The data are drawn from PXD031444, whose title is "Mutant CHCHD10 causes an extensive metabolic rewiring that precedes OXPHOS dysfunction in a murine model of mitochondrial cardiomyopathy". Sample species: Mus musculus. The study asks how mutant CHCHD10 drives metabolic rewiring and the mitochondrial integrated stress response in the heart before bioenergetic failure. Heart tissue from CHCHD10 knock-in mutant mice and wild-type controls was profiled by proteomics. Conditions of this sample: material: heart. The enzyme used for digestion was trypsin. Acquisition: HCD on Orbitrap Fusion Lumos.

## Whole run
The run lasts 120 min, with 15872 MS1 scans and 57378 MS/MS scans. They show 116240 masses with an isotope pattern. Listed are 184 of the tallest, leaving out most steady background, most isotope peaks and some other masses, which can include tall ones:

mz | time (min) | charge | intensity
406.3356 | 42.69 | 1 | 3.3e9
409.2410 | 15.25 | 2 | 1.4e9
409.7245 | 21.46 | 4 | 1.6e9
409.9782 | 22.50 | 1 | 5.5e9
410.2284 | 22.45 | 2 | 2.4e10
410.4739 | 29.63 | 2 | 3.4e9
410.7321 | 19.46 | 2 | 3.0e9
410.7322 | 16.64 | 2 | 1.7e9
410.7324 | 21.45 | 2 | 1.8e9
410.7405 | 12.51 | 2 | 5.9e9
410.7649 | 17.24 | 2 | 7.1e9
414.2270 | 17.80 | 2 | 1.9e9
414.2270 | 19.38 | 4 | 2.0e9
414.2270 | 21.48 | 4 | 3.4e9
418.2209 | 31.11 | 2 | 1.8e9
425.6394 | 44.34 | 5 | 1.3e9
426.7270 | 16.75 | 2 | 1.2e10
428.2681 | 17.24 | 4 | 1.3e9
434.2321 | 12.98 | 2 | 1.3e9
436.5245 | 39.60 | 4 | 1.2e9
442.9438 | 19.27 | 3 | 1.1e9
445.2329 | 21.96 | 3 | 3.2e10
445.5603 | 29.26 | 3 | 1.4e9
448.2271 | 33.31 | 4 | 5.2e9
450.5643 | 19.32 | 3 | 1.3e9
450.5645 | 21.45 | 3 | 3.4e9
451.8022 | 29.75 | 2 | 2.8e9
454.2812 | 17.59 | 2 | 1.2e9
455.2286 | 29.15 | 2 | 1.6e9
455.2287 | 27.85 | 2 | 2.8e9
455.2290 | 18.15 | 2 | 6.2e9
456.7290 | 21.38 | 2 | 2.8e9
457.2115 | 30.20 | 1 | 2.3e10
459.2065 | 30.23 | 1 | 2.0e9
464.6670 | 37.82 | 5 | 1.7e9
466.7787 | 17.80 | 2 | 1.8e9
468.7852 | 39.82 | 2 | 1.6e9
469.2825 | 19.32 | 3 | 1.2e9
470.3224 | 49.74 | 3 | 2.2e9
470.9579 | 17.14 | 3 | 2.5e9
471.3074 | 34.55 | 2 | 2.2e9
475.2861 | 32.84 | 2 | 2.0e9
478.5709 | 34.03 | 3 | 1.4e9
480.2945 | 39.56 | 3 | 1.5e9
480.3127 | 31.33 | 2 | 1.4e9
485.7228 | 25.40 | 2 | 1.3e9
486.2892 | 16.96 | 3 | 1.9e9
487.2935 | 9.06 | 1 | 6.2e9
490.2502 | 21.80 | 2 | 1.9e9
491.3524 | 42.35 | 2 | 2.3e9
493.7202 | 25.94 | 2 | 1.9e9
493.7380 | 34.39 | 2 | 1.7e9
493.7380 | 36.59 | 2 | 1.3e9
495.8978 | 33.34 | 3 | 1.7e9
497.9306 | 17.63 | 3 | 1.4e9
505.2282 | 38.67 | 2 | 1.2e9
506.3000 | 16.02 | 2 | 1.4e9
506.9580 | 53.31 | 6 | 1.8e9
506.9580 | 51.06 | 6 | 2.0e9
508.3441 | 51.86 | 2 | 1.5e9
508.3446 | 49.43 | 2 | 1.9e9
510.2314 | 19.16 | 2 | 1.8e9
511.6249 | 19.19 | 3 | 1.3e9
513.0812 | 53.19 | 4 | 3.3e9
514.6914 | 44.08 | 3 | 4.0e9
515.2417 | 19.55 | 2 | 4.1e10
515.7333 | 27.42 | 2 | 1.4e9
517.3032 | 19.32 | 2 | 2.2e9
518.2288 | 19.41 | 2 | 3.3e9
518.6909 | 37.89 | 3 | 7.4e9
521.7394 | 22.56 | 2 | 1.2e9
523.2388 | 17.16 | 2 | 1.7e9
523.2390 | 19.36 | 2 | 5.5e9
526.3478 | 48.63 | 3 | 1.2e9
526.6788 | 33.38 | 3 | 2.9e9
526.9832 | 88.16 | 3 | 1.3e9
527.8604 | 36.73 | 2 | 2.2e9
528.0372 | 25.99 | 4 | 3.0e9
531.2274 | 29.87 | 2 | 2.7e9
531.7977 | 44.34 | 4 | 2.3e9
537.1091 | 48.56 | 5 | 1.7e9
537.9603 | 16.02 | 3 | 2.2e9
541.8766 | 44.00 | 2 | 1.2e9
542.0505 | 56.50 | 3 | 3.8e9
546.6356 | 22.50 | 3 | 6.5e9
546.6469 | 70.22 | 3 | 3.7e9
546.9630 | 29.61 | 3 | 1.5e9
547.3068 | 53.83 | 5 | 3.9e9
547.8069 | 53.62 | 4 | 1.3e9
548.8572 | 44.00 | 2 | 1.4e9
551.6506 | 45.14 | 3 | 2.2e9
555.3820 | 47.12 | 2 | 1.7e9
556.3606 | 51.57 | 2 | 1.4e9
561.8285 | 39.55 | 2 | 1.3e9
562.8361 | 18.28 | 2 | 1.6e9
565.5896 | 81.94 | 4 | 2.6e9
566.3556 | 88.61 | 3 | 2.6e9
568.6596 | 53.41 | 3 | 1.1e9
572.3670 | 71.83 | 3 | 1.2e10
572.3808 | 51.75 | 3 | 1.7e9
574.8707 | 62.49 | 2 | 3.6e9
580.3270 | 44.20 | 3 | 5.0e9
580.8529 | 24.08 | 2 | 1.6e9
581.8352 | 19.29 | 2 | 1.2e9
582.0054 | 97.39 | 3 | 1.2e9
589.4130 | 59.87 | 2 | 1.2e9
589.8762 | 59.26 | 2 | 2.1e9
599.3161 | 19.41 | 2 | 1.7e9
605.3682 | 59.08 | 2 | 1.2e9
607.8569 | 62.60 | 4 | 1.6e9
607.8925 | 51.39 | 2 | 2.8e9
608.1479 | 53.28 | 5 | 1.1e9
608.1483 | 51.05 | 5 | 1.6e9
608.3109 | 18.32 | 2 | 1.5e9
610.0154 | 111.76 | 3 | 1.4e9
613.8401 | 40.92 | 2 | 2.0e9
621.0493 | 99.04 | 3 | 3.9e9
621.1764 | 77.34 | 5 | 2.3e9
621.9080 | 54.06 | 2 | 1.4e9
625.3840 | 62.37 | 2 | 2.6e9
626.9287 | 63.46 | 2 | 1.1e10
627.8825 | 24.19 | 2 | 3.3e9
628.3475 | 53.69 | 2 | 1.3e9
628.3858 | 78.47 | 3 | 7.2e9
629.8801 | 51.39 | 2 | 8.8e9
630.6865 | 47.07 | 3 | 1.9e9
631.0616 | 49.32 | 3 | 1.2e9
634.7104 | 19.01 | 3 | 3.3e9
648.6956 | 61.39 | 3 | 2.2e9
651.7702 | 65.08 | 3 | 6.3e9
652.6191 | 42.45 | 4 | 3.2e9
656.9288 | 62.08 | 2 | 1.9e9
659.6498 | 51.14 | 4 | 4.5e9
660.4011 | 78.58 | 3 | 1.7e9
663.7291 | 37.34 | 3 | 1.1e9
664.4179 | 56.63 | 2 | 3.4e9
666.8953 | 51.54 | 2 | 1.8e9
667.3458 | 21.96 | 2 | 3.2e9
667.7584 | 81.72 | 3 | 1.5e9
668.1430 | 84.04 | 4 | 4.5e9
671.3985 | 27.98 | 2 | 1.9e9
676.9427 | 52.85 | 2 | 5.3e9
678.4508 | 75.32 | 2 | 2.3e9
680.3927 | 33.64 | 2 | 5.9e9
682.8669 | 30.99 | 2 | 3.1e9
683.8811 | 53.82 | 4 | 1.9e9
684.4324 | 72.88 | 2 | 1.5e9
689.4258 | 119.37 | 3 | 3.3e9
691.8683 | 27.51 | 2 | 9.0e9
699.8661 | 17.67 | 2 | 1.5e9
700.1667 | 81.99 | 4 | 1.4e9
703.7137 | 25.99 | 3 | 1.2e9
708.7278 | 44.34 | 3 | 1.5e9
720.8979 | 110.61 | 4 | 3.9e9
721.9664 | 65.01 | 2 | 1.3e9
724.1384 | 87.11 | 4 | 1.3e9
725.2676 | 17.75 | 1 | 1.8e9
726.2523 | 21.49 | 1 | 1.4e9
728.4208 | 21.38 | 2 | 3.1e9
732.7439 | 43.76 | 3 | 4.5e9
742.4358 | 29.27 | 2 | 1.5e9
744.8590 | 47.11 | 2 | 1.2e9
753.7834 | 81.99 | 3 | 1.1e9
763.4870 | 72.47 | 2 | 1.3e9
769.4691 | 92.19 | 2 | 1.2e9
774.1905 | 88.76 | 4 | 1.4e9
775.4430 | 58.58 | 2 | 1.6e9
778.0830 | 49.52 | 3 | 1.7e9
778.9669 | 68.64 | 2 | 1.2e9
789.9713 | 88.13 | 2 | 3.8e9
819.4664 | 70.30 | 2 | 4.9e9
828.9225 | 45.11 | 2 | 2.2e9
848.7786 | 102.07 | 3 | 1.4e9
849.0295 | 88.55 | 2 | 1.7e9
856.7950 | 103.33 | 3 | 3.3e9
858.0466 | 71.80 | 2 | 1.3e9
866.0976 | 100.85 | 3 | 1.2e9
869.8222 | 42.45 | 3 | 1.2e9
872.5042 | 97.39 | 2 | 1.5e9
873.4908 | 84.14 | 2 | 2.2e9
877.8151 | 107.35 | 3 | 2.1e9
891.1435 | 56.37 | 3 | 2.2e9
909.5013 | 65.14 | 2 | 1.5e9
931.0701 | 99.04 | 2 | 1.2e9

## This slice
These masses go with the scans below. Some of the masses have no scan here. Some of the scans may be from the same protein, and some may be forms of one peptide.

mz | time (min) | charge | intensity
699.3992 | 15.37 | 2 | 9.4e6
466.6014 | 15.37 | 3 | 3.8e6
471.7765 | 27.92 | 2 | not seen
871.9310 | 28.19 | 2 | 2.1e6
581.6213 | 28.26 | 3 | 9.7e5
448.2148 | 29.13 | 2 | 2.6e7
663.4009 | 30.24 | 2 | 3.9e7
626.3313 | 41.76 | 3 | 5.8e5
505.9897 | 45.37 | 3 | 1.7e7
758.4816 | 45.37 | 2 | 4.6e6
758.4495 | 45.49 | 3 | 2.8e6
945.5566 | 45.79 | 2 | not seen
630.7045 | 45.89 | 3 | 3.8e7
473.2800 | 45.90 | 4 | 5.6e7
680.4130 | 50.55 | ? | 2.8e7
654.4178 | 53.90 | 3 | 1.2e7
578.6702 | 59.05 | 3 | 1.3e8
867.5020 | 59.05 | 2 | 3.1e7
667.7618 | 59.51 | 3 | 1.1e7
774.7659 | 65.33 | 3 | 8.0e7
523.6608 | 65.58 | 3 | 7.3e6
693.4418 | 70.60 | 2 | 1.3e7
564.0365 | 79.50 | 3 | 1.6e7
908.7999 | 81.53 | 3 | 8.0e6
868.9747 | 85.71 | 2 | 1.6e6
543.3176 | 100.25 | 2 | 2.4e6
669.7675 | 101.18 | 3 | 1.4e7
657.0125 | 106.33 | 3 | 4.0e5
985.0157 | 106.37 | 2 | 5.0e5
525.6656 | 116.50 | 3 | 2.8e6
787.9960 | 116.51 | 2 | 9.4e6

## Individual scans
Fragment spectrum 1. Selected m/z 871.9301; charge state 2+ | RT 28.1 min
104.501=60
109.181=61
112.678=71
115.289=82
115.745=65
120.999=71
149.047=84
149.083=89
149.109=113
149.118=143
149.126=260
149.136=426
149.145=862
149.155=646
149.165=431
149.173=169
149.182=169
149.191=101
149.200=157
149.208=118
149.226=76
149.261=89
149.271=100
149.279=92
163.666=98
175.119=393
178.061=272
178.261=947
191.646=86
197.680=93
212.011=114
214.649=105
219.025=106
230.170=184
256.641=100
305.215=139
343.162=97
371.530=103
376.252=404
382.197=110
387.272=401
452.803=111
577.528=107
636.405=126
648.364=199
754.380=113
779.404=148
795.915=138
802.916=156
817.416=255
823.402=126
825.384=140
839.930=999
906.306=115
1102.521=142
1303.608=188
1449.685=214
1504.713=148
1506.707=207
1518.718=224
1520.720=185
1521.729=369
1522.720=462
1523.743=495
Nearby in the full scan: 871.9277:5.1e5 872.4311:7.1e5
Fragment annotation:
- y1, 175.119
- tag ion, 305.215
- b1, 376.252
- y3, 387.272
- b4, 648.364
- b5, 779.404
- y7, 817.416
- parent-CH4SO 2+, 839.930
- y12-CH4SO, 1303.608
Potential peptides:
* [+304.2071]-ASNAMM[+15.9949]SNNDLVR (0.85)
* anything else (0.15)

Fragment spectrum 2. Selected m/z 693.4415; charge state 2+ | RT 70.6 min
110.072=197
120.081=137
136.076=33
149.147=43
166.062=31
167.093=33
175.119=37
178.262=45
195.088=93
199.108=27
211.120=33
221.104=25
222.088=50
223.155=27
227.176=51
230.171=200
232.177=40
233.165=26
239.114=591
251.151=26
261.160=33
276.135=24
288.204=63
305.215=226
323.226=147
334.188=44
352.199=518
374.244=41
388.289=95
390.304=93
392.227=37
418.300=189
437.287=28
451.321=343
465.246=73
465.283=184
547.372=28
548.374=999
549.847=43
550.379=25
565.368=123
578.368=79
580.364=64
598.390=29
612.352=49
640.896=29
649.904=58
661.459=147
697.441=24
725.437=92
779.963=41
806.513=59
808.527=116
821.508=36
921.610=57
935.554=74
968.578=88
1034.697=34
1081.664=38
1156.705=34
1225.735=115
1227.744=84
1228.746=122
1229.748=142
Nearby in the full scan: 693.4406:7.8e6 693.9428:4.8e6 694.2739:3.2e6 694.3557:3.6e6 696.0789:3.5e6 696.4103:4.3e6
Fragment annotation:
- Imm-H, 110.072
- Imm-F, 120.081
- a2, 211.120
- b2-H2O, 221.104
- int(HI-CO), 223.155
- int(IL), 227.176
- int(LF-CO), 233.165
- b2, 239.114
- int(HI), 251.151
- int(LF), 261.160
- tag ion, 305.215
- b3-H2O, 334.188
- b3, 352.199
- int(LLF), 374.244
- a4, 437.287
- y1, 451.321
- b4, 465.283
- y2, 548.374
- b5, 578.368
- y3, 661.459
- a6, 697.441
- b6, 725.437
- y4, 808.527
- y5, 921.610
- y6, 1034.697
Potential peptides:
* THILLFLPK[+304.2071] (0.90)

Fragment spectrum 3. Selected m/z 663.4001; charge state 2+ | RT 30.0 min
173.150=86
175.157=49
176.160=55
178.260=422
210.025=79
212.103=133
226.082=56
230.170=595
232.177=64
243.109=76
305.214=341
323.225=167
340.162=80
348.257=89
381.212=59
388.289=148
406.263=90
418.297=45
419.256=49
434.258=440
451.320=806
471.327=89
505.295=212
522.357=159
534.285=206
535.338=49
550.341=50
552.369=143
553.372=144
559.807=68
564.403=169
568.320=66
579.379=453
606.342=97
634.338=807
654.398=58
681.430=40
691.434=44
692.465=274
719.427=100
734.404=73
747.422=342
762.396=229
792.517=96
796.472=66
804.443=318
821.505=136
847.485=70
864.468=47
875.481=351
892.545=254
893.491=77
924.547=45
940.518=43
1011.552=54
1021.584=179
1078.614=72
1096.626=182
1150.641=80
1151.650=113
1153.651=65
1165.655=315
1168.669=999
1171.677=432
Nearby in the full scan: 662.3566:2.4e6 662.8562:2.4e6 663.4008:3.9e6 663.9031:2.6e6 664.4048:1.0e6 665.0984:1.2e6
Fragment annotation:
- tag ion, 305.214
- a1, 406.263
- b1, 434.258
- y1, 451.320
- b2, 505.295
- y2, 522.357
- y3, 579.379
- a3, 606.342
- b3, 634.338
- parent-H2O 2+, 654.398
- y4, 692.465
- a4, 719.427
- b4, 747.422
- b5, 804.443
- y5, 821.505
- a6, 847.485
- b6, 875.481
- y6, 892.545
Potential peptides:
* [+304.2071]-EAELGAK[+304.2071] (0.99)

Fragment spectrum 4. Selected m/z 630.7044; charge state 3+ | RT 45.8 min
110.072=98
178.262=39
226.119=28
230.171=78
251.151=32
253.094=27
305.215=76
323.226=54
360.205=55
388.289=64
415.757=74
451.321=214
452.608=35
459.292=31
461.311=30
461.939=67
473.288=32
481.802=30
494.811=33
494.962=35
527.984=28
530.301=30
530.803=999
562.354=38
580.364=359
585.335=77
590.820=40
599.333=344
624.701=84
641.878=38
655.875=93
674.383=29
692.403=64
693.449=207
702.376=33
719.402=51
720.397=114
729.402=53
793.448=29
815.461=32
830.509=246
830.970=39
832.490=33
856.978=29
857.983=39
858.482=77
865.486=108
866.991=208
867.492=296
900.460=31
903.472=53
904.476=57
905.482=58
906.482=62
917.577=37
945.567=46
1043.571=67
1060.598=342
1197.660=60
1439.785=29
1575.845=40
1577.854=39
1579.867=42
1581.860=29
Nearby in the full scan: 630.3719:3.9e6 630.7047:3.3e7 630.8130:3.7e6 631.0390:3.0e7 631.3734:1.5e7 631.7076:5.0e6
Fragment annotation:
- Imm-H, 110.072
- int(HL), 251.151
- int(DH), 253.094
- tag ion, 305.215
- b3 2+, 360.205
- y4 2+, 415.757
- y1, 451.321
- b5 2+, 473.288
- b6 2+, 530.803
- y2-H2O, 562.354
- y2, 580.364
- b7-NH3 2+, 590.820
- b7 2+, 599.333
- parent-H2O 3+, 624.701
- y8-H2O 2+, 641.878
- b8 2+, 655.875
- y3, 693.449
- b3-NH3, 702.376
- b3, 719.402
- b9 2+, 720.397
- b4-NH3, 815.461
- y4, 830.509
- b4, 832.490
- a5, 917.577
- b5, 945.567
- b6-NH3, 1043.571
- b6, 1060.598
- b7, 1197.660
- b9, 1439.785
Potential peptides:
* [+304.2071]-REELLDHLEK[+304.2071] (0.99)

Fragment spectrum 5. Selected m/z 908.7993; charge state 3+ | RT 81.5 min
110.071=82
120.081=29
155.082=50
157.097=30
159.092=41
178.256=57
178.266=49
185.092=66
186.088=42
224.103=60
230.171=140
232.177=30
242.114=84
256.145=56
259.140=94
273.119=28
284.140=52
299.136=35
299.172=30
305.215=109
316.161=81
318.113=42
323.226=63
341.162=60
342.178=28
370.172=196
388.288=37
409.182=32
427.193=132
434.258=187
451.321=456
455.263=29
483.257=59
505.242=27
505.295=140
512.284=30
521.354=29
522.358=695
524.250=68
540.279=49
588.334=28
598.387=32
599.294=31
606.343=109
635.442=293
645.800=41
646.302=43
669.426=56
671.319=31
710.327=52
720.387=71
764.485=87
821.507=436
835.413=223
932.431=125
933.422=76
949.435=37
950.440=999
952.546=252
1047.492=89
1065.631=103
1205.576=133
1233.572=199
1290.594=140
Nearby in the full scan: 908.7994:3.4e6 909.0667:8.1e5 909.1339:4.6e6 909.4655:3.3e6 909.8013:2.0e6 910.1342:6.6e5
Fragment annotation:
- int(GP), 155.082
- int(PS-CO), 157.097
- Imm-W, 159.092
- int(PS), 185.092
- int(GQ), 186.088
- int(GPS-H2O), 224.103
- int(GPS), 242.114
- int(PW-CO), 256.145
- int(SGQ), 273.119
- int(PW), 284.140
- int(GPSG), 299.136
- int(GQL), 299.172
- tag ion, 305.215
- int(MGE), 318.113
- int(PWG), 341.162
- int(PSGQ), 370.172
- b1, 434.258
- y1, 451.321
- int(PSGQL), 483.257
- b2, 505.295
- y2, 522.358
- b3-H2O, 588.334
- b3, 606.343
- y3, 635.442
- b4, 720.387
- y4, 764.485
- y5, 821.507
- b5, 835.413
- b6-H2O, 932.431
- b6-NH3, 933.422
- b6, 950.440
- y6, 952.546
- b7, 1047.492
- y7, 1065.631
- a8, 1205.576
- b8, 1233.572
- b9, 1290.594
Potential peptides:
* [+304.2071]-EATNDDPWGPSGQLMGEIAK[+304.2071] (0.99)

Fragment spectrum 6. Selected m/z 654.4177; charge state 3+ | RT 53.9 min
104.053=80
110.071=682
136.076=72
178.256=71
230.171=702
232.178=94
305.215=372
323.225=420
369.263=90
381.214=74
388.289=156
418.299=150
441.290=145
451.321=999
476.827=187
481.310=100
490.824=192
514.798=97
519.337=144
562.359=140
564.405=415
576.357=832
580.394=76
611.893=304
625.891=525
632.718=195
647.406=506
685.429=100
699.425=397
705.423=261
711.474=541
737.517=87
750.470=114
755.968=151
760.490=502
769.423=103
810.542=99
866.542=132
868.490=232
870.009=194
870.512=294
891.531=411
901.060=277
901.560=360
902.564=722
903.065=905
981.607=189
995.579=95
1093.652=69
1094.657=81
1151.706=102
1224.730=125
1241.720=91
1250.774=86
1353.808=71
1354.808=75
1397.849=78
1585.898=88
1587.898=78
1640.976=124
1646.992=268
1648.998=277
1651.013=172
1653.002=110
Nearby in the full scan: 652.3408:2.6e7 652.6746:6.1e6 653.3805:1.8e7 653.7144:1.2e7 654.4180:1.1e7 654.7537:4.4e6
Fragment annotation:
- tag ion, 305.215
- b1 2+, 369.263
- b3 2+, 441.290
- y1, 451.321
- b4 2+, 490.824
- b5 2+, 519.337
- y2, 564.405
- b6 2+, 576.357
- b7 2+, 625.891
- b8 2+, 699.425
- y3, 711.474
- b1, 737.517
- b9 2+, 755.968
- y4, 810.542
- y6, 981.607
- b6, 1151.706
- y9, 1224.730
- b7, 1250.774
- b8, 1397.849
Potential peptides:
* [+304.2071]-K[+304.2071]SGVGNVFIK[+304.2071] (0.99)
Further peaks fit a co-eluting peptide: [+304.2071]-LTGAIMHYGNM[+15.9949]K[+304.2071], charge 3, m/z 654.03; its peaks: b4 647.406, b5 760.490, y4 769.423, b6 891.531

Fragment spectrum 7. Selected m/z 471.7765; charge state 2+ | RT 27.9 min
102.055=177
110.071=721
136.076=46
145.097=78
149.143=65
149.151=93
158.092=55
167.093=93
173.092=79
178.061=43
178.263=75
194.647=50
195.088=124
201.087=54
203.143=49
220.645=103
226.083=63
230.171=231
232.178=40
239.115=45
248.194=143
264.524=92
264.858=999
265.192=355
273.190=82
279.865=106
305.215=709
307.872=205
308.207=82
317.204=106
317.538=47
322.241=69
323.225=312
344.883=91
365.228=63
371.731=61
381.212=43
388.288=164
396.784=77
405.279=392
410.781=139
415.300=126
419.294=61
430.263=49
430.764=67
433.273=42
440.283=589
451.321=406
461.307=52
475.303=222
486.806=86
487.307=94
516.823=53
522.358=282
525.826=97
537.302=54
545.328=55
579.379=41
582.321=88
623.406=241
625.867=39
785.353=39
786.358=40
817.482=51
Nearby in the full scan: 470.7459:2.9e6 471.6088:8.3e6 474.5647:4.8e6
Fragment annotation: -
Potential peptides: unidentified

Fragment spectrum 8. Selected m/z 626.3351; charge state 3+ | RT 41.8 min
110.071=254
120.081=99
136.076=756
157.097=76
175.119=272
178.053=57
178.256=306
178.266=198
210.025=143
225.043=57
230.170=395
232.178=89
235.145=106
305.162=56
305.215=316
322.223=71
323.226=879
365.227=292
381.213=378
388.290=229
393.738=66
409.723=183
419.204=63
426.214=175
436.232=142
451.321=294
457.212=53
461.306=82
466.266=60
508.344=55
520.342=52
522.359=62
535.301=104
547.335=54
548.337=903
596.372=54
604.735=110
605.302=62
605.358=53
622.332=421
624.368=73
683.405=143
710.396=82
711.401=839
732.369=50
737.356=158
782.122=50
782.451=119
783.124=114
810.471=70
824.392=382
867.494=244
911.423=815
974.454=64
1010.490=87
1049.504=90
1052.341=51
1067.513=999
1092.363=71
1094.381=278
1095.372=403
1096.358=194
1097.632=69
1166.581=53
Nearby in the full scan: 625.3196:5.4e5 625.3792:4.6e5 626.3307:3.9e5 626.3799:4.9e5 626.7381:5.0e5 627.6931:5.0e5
Fragment annotation:
- Imm-F, 120.081
- Imm-Y, 136.076
- int(VG), 157.097
- y1, 175.119
- y2-NH3, 305.162
- tag ion, 305.215
- y4-NH3, 419.204
- y4, 436.232
- a2, 520.342
- y5, 535.301
- b2, 548.337
- int(K[+304.2071]Y), 596.372
- y6-NH3, 605.302
- y6, 622.332
- a3, 683.405
- b3, 711.401
- y7, 737.356
- b4, 810.471
- y8, 824.392
- b5, 867.494
- y9, 911.423
- y10, 1010.490
- y11-H2O, 1049.504
- y11, 1067.513
- y12, 1166.581
Potential peptides:
* DK[+304.2071]YVGVSSDSVGGFR (0.90)

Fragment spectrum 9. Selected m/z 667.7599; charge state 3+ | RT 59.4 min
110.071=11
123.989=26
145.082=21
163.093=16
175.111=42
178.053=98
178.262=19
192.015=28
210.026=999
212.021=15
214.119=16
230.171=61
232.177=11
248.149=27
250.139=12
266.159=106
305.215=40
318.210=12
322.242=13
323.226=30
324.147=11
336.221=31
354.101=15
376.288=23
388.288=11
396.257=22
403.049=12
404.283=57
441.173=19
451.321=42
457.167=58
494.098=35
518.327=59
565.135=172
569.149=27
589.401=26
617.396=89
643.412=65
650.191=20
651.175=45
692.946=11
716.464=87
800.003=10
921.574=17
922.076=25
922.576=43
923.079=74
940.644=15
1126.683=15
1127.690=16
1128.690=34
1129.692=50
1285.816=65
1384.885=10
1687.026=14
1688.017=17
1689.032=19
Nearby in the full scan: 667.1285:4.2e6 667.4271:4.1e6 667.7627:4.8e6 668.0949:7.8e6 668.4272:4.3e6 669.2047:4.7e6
Fragment annotation:
- tag ion, 305.215
- a1, 376.288
- b1, 404.283
- y1, 451.321
- b2, 518.327
- a3, 589.401
- b3, 617.396
- y6 2+, 643.412
- y7 2+, 692.946
- b4, 716.464
- y3, 940.644
- y6, 1285.816
- y7, 1384.885
Potential peptides:
* [+304.2071]-VNVVPTFGK[+304.2071]K[+304.2071] (0.99)

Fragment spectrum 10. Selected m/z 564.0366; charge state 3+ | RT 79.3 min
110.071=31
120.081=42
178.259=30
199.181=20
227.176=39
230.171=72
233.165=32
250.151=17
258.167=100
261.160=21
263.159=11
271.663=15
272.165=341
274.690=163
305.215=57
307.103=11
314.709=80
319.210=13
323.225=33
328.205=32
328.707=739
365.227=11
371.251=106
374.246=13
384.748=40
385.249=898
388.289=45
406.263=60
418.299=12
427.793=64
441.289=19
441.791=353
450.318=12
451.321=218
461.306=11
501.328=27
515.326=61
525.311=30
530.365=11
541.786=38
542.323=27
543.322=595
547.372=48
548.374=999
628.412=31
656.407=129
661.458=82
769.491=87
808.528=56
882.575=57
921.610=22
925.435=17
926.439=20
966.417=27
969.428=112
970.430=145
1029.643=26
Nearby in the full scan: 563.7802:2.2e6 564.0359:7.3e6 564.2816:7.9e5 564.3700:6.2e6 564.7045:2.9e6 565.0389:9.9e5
Relative to scan 2, the neutral mass is about 304.22 Da heavier. Shared peaks include scan 2's y1, y2, y3, y4 and y5. Shifted by that mass: scan 2's b2 to 543.322, b3 to 656.407, b4 to 769.491, b5 to 882.575, b6 to 1029.643.
Fragment annotation:
- Imm-H, 110.071
- Imm-F, 120.081
- int(IL-CO), 199.181
- int(IL), 227.176
- int(LF-CO), 233.165
- int(LF), 261.160
- b2-H2O 2+, 263.159
- b2 2+, 272.165
- y2 2+, 274.690
- tag ion, 305.215
- b3 2+, 328.707
- int(LLF), 374.246
- b4 2+, 385.249
- b1, 406.263
- b5 2+, 441.791
- y1, 451.321
- y5 2+, 461.306
- b6 2+, 515.326
- b2-H2O, 525.311
- y2-H2O, 530.365
- b2, 543.322
- y2, 548.374
- a3, 628.412
- b3, 656.407
- y3, 661.458
- b4, 769.491
- y4, 808.528
- b5, 882.575
- y5, 921.610
- b6, 1029.643
Potential peptides:
* [+304.2071]-THILLFLPK[+304.2071] (0.99)

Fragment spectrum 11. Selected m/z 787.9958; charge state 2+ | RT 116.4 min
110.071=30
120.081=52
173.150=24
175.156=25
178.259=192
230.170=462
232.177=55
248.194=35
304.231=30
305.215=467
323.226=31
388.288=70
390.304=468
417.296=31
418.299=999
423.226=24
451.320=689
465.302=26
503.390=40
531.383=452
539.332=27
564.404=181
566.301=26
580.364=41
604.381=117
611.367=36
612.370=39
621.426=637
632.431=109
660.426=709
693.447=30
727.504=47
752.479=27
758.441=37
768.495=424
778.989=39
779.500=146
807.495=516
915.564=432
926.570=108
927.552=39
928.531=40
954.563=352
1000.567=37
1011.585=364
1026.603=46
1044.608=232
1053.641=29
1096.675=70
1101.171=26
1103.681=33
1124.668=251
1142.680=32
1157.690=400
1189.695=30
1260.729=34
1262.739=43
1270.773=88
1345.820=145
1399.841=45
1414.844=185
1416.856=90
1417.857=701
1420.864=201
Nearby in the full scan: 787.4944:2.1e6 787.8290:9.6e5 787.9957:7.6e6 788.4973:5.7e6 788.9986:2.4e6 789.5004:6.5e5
Fragment annotation:
- Imm-F, 120.081
- tag ion, 305.215
- a1, 390.304
- b1, 418.299
- y1, 451.320
- a2, 503.390
- b2, 531.383
- y2, 564.404
- y3, 621.426
- a3, 632.431
- b3, 660.426
- y4, 768.495
- parent-H2O 2+, 778.989
- a4, 779.500
- b4, 807.495
- y5, 915.564
- a5, 926.570
- b5, 954.563
- b6, 1011.585
- y6-H2O, 1026.603
- y6, 1044.608
- a7, 1096.675
- b7, 1124.668
- y7, 1157.690
Potential peptides:
* [+304.2071]-ILEFFGLK[+304.2071] (0.99)

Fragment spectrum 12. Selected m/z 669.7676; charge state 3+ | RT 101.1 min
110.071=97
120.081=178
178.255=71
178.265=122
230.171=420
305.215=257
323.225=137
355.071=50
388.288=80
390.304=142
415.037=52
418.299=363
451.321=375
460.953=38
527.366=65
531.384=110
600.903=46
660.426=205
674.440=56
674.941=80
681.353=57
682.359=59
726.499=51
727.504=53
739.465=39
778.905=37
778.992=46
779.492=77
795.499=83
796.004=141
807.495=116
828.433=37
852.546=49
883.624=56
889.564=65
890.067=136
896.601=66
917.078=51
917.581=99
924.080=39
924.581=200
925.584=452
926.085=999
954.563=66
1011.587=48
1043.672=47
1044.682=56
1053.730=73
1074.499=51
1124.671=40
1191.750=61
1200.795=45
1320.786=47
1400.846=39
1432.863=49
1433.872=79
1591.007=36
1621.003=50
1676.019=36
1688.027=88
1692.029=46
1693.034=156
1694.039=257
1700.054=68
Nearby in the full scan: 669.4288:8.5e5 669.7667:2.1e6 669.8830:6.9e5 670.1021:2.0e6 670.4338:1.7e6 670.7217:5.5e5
Relative to scan 11, the neutral mass is about 432.30 Da heavier. Recurring here: scan 11's b1, b2, b3, b4, b5, b6, b7 and y1. Moved by the same mass: that scan's y3 to 1053.730 (y4 here), y4 to 1200.795 (y5 here).
Fragment annotation:
- Imm-F, 120.081
- tag ion, 305.215
- a1, 390.304
- b1, 418.299
- y1, 451.321
- y4 2+, 527.366
- b2, 531.384
- y5 2+, 600.903
- b3, 660.426
- y6 2+, 674.440
- y6 2+ 13C, 674.941
- b8 2+, 778.992
- b8 2+ 13C, 779.492
- y8 2+, 795.499
- y8 2+ 13C, 796.004
- b4, 807.495
- y2, 883.624
- b5, 954.563
- b6, 1011.587
- y4, 1053.730
- b7, 1124.671
- y5, 1200.795
Potential peptides:
* [+304.2071]-ILEFFGLK[+304.2071]K[+304.2071] (0.99)

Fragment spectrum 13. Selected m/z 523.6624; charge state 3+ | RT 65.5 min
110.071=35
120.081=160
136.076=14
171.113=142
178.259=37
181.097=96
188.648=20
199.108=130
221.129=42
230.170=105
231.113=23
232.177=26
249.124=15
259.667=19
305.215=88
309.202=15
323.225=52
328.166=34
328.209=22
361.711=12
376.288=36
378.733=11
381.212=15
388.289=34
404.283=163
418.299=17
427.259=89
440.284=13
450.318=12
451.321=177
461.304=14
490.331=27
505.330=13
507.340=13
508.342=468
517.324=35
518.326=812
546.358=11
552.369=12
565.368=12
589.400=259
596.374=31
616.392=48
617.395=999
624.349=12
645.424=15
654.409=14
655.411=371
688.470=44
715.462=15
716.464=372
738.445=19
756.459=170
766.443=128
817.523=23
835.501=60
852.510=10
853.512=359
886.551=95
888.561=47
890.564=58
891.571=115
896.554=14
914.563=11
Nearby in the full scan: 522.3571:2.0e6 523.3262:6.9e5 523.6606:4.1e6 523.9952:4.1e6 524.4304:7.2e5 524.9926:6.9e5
Relative to scan 9, this peptide measures about 432.29 Da lighter. Recurring here: that scan's b1, b2, b3, b4 and y1. Shifted by that mass, divided by the ion's charge: that scan's y3 to 508.342 (y2 here), y6 to 853.512 (y5 here), y6 2+ to 427.259 (y5 2+ here).
Fragment annotation:
- Imm-F, 120.081
- int(PT-CO), 171.113
- int(PT-H2O), 181.097
- int(PT), 199.108
- int(TF-CO), 221.129
- int(TF-H2O), 231.113
- int(TF), 249.124
- tag ion, 305.215
- y3 2+, 328.209
- a1, 376.288
- y4 2+, 378.733
- b1, 404.283
- y5 2+, 427.259
- y1, 451.321
- a2, 490.331
- y2, 508.342
- y7-H2O 2+, 517.324
- b2, 518.326
- a3, 589.400
- b3, 617.395
- y3, 655.411
- a4, 688.470
- b4, 716.464
- y4-H2O, 738.445
- y4, 756.459
- y5-H2O, 835.501
- y5, 853.512
- b6-H2O, 896.554
- b6, 914.563
Potential peptides:
* [+304.2071]-VNVVPTFGK[+304.2071] (0.99)

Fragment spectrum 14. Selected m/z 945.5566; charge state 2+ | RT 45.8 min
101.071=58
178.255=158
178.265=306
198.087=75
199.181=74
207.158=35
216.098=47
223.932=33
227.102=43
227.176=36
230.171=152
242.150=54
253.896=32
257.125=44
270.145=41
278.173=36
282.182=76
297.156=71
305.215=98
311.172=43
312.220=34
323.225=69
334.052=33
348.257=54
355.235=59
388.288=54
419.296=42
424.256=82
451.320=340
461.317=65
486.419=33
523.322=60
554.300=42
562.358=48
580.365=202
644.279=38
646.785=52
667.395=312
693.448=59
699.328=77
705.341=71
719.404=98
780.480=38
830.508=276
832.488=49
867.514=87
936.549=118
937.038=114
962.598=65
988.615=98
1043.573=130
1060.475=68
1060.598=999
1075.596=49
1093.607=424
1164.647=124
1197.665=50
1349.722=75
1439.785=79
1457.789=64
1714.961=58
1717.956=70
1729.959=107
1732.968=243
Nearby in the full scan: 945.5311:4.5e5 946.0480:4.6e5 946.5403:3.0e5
Same neutral mass as scan 4, at another charge and at about the same time. The peaks in common include that scan's b4, b6, b7, b9, y1, y2, y3 and y4.
Fragment annotation:
- tag ion, 305.215
- y1, 451.320
- b1, 461.317
- y2, 580.365
- y3, 693.448
- b3, 719.404
- y4, 830.508
- b4, 832.488
- parent-H2O 2+, 936.549
- parent-NH3 2+, 937.038
- b6-NH3, 1043.573
- b6, 1060.598
- b7, 1197.665
- b9, 1439.785
Potential peptides:
* [+304.2071]-REELLDHLEK[+304.2071] (0.99)

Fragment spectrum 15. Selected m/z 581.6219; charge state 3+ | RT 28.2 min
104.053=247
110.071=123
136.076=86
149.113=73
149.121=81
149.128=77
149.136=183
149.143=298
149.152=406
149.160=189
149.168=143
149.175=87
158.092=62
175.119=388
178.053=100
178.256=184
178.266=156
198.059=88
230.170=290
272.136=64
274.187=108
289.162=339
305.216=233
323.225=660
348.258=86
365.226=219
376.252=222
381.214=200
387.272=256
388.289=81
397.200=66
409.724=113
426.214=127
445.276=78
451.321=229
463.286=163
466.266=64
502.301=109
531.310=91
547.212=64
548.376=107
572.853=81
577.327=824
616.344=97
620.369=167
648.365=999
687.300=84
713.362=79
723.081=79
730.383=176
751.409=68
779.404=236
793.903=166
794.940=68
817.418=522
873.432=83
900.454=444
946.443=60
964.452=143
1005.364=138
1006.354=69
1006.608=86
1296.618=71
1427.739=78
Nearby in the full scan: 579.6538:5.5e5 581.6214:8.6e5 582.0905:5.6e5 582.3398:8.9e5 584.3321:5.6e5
The same neutral mass as scan 1, in a different charge state and at about the same time. The peaks in common include that scan's b1, b4, b5, y1, y3 and y7.
Fragment annotation:
- Imm-M, 104.053
- y1-NH3, 158.092
- y1, 175.119
- y2, 274.187
- tag ion, 305.216
- a1, 348.258
- b1, 376.252
- y3, 387.272
- b2-H2O, 445.276
- b2, 463.286
- y4, 502.301
- b3, 577.327
- y5, 616.344
- a4, 620.369
- b4, 648.365
- y6-NH3, 713.362
- y6, 730.383
- a5, 751.409
- b5, 779.404
- y7, 817.418
- y8-CH4SO, 900.454
- y8-H2O, 946.443
- y8, 964.452
Potential peptides:
* [+304.2071]-ASNAMM[+15.9949]SNNDLVR (0.99)

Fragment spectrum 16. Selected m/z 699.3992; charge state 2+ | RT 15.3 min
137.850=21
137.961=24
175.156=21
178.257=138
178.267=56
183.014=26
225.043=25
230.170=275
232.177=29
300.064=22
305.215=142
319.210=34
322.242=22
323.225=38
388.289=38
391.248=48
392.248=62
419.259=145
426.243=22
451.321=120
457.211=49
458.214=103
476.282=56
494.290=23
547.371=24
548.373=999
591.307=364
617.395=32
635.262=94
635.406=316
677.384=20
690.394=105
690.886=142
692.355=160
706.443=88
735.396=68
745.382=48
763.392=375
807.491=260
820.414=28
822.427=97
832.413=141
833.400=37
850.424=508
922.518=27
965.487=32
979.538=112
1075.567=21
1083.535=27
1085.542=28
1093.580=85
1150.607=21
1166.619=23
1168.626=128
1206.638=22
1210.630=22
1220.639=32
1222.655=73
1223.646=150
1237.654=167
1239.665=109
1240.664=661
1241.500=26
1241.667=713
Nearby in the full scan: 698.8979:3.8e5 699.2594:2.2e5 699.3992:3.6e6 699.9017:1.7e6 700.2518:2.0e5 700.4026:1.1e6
Fragment annotation:
- tag ion, 305.215
- b1, 419.259
- y1, 451.321
- b2, 476.282
- y2, 548.373
- b3, 591.307
- y3-H2O, 617.395
- y3, 635.406
- parent-H2O 2+, 690.394
- parent-NH3 2+, 690.886
- b4, 692.355
- y4, 706.443
- a5, 735.396
- b5-H2O, 745.382
- b5, 763.392
- y5, 807.491
- a6, 822.427
- b6-H2O, 832.413
- b6-NH3, 833.400
- b6, 850.424
- y6, 922.518
- y7, 979.538
Potential peptides:
* [+304.2071]-NGDTASPK[+304.2071] (0.99)

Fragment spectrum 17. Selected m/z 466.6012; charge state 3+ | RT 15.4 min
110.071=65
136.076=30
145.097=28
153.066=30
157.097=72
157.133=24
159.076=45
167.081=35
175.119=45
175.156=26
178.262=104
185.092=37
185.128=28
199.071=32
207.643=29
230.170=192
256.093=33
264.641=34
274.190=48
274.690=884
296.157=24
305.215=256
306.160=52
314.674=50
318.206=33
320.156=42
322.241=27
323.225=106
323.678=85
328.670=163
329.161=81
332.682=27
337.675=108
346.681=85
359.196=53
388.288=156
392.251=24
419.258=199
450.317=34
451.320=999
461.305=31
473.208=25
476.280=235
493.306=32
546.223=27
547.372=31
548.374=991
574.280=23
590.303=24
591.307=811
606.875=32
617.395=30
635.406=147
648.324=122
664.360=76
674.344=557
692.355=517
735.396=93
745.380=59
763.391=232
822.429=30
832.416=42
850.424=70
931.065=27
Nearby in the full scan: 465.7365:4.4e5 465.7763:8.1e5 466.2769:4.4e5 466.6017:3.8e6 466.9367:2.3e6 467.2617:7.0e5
Same neutral mass as scan 16, at another charge and at about the same time. Shared peaks include that scan's b2, b3, b4, b5, b6, y1, y2 and y3.
Fragment annotation:
- int(SP-CO), 157.097
- int(AS), 159.076
- int(SP-H2O), 167.081
- int(SP), 185.092
- y2 2+, 274.690
- tag ion, 305.215
- y3 2+, 318.206
- b1, 419.258
- y1, 451.320
- b2, 476.280
- y2, 548.374
- b3-NH3, 574.280
- b3, 591.307
- y3-H2O, 617.395
- y3, 635.406
- a4, 664.360
- b4-H2O, 674.344
- b4, 692.355
- a5, 735.396
- b5-H2O, 745.380
- b5, 763.391
- a6, 822.429
- b6-H2O, 832.416
- b6, 850.424
Potential peptides:
* [+304.2071]-NGDTASPK[+304.2071] (0.99)

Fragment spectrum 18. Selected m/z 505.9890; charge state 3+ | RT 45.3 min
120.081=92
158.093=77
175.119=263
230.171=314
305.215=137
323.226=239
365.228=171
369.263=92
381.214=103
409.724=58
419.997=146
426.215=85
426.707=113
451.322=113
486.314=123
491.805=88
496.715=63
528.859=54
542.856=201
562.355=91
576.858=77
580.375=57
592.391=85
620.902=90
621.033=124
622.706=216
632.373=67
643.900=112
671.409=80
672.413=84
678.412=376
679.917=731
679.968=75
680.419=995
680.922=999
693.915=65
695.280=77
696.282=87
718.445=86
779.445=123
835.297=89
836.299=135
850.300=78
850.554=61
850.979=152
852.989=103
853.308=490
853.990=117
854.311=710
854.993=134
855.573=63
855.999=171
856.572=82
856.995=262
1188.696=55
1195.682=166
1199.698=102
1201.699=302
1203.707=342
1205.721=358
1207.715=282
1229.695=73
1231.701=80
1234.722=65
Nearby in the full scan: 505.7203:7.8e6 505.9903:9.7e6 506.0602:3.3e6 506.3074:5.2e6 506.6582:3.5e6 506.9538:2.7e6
Fragment annotation:
- Imm-F, 120.081
- y1-NH3, 158.093
- y1, 175.119
- tag ion, 305.215
- b1 2+, 369.263
- b3 2+, 486.314
- b4 2+, 542.856
- b5 2+, 592.391
- b6 2+, 620.902
- y6, 632.373
- y7, 779.445
Potential peptides:
* [+304.2071]-K[+304.2071]FSIVGTR (0.90)

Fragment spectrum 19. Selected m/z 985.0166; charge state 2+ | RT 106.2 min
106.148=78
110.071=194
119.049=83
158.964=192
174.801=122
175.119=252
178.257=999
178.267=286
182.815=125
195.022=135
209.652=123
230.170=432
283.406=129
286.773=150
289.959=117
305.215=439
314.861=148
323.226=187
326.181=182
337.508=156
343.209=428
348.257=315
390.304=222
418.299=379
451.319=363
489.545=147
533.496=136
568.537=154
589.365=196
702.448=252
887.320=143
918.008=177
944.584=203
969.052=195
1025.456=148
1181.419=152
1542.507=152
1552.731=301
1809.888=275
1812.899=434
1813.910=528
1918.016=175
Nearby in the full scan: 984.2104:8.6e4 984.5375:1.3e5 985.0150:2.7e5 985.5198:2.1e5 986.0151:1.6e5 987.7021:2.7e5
Fragment annotation:
- y1, 175.119
- tag ion, 305.215
- y3-NH3, 326.181
- y3, 343.209
- a1, 390.304
- b1, 418.299
- b3, 589.365
- b4, 702.448
- b6, 944.584
- y8, 1025.456
Potential peptides:
* [+304.2071]-LGNLLEMMYQEPAR (0.90)

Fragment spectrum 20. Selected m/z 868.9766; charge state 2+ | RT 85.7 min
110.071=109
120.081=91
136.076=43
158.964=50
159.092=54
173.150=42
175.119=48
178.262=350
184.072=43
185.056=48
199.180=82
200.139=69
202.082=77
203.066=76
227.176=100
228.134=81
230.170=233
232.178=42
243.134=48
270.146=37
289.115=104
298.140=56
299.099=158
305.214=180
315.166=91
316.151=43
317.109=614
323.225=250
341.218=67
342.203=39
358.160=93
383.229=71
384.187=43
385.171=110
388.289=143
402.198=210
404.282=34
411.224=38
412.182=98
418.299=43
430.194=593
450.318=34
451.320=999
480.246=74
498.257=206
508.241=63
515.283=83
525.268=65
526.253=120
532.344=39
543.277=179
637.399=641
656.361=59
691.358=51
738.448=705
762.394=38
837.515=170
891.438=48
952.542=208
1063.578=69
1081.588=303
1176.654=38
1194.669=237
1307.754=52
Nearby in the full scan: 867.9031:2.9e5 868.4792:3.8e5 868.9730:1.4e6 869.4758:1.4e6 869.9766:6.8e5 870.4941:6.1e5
Fragment annotation:
- Imm-W, 159.092
- int(SN-H2O), 184.072
- b2-H2O, 185.056
- int(LL-CO), 199.180
- int(NL-CO), 200.139
- int(SN), 202.082
- b2, 203.066
- int(LL), 227.176
- int(NL), 228.134
- int(LE), 243.134
- a3, 289.115
- int(DVT-H2O), 298.140
- b3-H2O, 299.099
- tag ion, 305.214
- int(SNL), 315.166
- int(DVT), 316.151
- b3, 317.109
- int(NLL), 341.218
- int(LED), 358.160
- a4, 402.198
- b4-H2O, 412.182
- b4, 430.194
- y1, 451.320
- a5, 515.283
- b5-H2O, 525.268
- b5-NH3, 526.253
- b5, 543.277
- y2, 637.399
- b6, 656.361
- y3, 738.448
- y4, 837.515
- y5, 952.542
- y6-H2O, 1063.578
- y6, 1081.588
- y7-H2O, 1176.654
- y7, 1194.669
- y8, 1307.754
Potential peptides:
* DSNLLLEDVTWK[+304.2071] (0.99)

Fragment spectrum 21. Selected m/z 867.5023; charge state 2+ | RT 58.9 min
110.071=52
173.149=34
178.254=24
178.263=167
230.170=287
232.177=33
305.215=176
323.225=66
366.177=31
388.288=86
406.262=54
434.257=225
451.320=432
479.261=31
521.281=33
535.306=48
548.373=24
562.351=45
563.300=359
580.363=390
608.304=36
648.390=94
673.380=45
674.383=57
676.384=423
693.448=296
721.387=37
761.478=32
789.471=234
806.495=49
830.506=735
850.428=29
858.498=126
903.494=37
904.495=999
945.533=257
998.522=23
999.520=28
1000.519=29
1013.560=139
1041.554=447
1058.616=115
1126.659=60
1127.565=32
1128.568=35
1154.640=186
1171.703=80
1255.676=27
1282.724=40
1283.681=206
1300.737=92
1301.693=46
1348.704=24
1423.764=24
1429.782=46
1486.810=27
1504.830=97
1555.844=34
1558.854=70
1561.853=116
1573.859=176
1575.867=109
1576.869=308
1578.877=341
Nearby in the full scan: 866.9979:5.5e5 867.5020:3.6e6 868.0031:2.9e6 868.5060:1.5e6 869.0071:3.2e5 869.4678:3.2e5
Against scan 4, the neutral mass is about 156.10 Da lighter. The peaks in common include scan 4's y1, y2, y3 and y4. Shifted by that mass: that scan's b3 to 563.300 (b2 here), b4 to 676.384 (b3 here), b5 to 789.471 (b4 here), b6 to 904.495 (b5 here), b7 to 1041.554 (b6 here).
Fragment annotation:
- Imm-H, 110.071
- tag ion, 305.215
- int(LDH), 366.177
- a1, 406.262
- b1, 434.257
- y1, 451.320
- int(LLDH), 479.261
- b6 2+, 521.281
- a2, 535.306
- y2-H2O, 562.351
- b2, 563.300
- y2, 580.363
- a3, 648.390
- b3, 676.384
- y3, 693.448
- a4, 761.478
- b4, 789.471
- y4, 830.506
- parent-H2O 2+, 858.498
- b5, 904.495
- y5, 945.533
- a6, 1013.560
- b6, 1041.554
- y6, 1058.616
- b7, 1154.640
- y7, 1171.703
- y8-H2O, 1282.724
- b8, 1283.681
- y8, 1300.737
Potential peptides:
* [+304.2071]-EELLDHLEK[+304.2071] (0.99)

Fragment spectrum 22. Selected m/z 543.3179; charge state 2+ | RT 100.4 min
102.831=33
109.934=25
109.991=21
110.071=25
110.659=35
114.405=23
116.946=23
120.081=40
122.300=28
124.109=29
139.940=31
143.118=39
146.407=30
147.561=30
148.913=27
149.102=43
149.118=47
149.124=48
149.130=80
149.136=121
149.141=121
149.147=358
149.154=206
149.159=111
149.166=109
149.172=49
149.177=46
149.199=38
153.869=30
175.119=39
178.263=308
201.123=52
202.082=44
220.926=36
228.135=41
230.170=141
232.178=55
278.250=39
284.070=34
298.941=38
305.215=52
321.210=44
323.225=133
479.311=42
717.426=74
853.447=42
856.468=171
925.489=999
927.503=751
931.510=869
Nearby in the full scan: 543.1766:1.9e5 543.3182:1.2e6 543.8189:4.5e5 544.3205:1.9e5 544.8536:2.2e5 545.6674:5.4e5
Fragment annotation: -
Potential peptides: unassigned

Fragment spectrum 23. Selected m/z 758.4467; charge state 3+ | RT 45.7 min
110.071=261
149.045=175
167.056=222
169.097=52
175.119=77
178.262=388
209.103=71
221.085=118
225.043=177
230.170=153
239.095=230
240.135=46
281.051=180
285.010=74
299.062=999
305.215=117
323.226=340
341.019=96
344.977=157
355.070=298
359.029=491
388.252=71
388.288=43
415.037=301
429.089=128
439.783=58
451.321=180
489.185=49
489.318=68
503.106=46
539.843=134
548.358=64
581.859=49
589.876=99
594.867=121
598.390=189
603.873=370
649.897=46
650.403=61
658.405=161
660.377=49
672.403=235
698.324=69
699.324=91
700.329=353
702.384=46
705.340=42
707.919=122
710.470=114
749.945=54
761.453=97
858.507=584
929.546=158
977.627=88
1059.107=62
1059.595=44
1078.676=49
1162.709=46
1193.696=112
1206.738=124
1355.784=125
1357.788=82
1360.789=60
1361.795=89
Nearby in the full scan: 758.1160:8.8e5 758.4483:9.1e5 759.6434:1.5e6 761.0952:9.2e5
Fragment annotation: -
Potential peptides: not identified

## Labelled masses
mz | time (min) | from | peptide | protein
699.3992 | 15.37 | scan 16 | [+304.2071]-NGDTASPK[+304.2071] | P4hb
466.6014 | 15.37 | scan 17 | [+304.2071]-NGDTASPK[+304.2071] | P4hb
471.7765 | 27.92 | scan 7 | unknown | -
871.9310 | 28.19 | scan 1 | [+304.2071]-ASNAMM[+15.9949]SNNDLVR | Tmod1
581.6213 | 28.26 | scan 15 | [+304.2071]-ASNAMM[+15.9949]SNNDLVR | Tmod1
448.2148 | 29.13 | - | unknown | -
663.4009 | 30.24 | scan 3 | [+304.2071]-EAELGAK[+304.2071] | Pabpc4
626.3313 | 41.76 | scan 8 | DK[+304.2071]YVGVSSDSVGGFR | Clint1
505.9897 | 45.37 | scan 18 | [+304.2071]-K[+304.2071]FSIVGTR | Tmod1
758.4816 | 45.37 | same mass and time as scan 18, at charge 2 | [+304.2071]-K[+304.2071]FSIVGTR | Tmod1
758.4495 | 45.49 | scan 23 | unknown | -
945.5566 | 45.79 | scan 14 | [+304.2071]-REELLDHLEK[+304.2071] | Tmod1
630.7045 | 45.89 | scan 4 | [+304.2071]-REELLDHLEK[+304.2071] | Tmod1
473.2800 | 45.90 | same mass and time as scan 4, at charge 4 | [+304.2071]-REELLDHLEK[+304.2071] | Tmod1
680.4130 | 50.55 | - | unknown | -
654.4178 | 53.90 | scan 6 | [+304.2071]-K[+304.2071]SGVGNVFIK[+304.2071] | Pabpc4
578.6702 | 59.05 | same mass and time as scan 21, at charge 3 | [+304.2071]-EELLDHLEK[+304.2071] | Tmod1
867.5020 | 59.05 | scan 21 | [+304.2071]-EELLDHLEK[+304.2071] | Tmod1
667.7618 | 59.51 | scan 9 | [+304.2071]-VNVVPTFGK[+304.2071]K[+304.2071] | Fau
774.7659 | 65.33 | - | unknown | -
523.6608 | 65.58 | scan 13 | [+304.2071]-VNVVPTFGK[+304.2071] | Fau
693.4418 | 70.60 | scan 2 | THILLFLPK[+304.2071] | P4hb
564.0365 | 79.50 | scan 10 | [+304.2071]-THILLFLPK[+304.2071] | P4hb
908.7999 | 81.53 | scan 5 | [+304.2071]-EATNDDPWGPSGQLMGEIAK[+304.2071] | Clint1
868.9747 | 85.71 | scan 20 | DSNLLLEDVTWK[+304.2071] | Pdpr
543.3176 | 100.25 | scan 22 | unknown | -
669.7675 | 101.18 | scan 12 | [+304.2071]-ILEFFGLK[+304.2071]K[+304.2071] | P4hb
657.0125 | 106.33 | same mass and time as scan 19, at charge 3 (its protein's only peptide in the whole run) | [+304.2071]-LGNLLEMMYQEPAR | Dguok (rests on one peptide)
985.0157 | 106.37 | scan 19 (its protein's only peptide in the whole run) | [+304.2071]-LGNLLEMMYQEPAR | Dguok (rests on one peptide)
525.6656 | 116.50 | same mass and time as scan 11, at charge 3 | [+304.2071]-ILEFFGLK[+304.2071] | P4hb
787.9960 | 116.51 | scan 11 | [+304.2071]-ILEFFGLK[+304.2071] | P4hb

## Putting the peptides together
- Scans 1, 4, 14, 15, 18 and 21: 4 peptides of Tropomodulin-1 (Tmod1, P49813). These scans cover residues 64-73, 228-235 and 328-340 of its 359 residues.
- Scans 2, 10, 11, 12, 16 and 17: 4 peptides of Protein disulfide-isomerase (P4hb, P09103). These scans cover residues 109-116, 257-265 and 303-311 of its 509 residues.
- Scans 3 and 6: 2 peptides of Polyadenylate-binding protein (Pabpc4, Q6PHQ9). These scans cover residues 95-104 and 180-186 of its 660 residues.
- Scans 5 and 8: 2 peptides of Clathrin interactor 1 (Clint1, Q99KN9). These scans cover residues 38-57 and 165-179 of its 631 residues.
- Scans 9 and 13: 2 peptides of Ubiquitin-like FUBI-ribosomal protein eS30 fusion protein (Fau, P62862). These scans cover residues 117-126 of its 133 residues.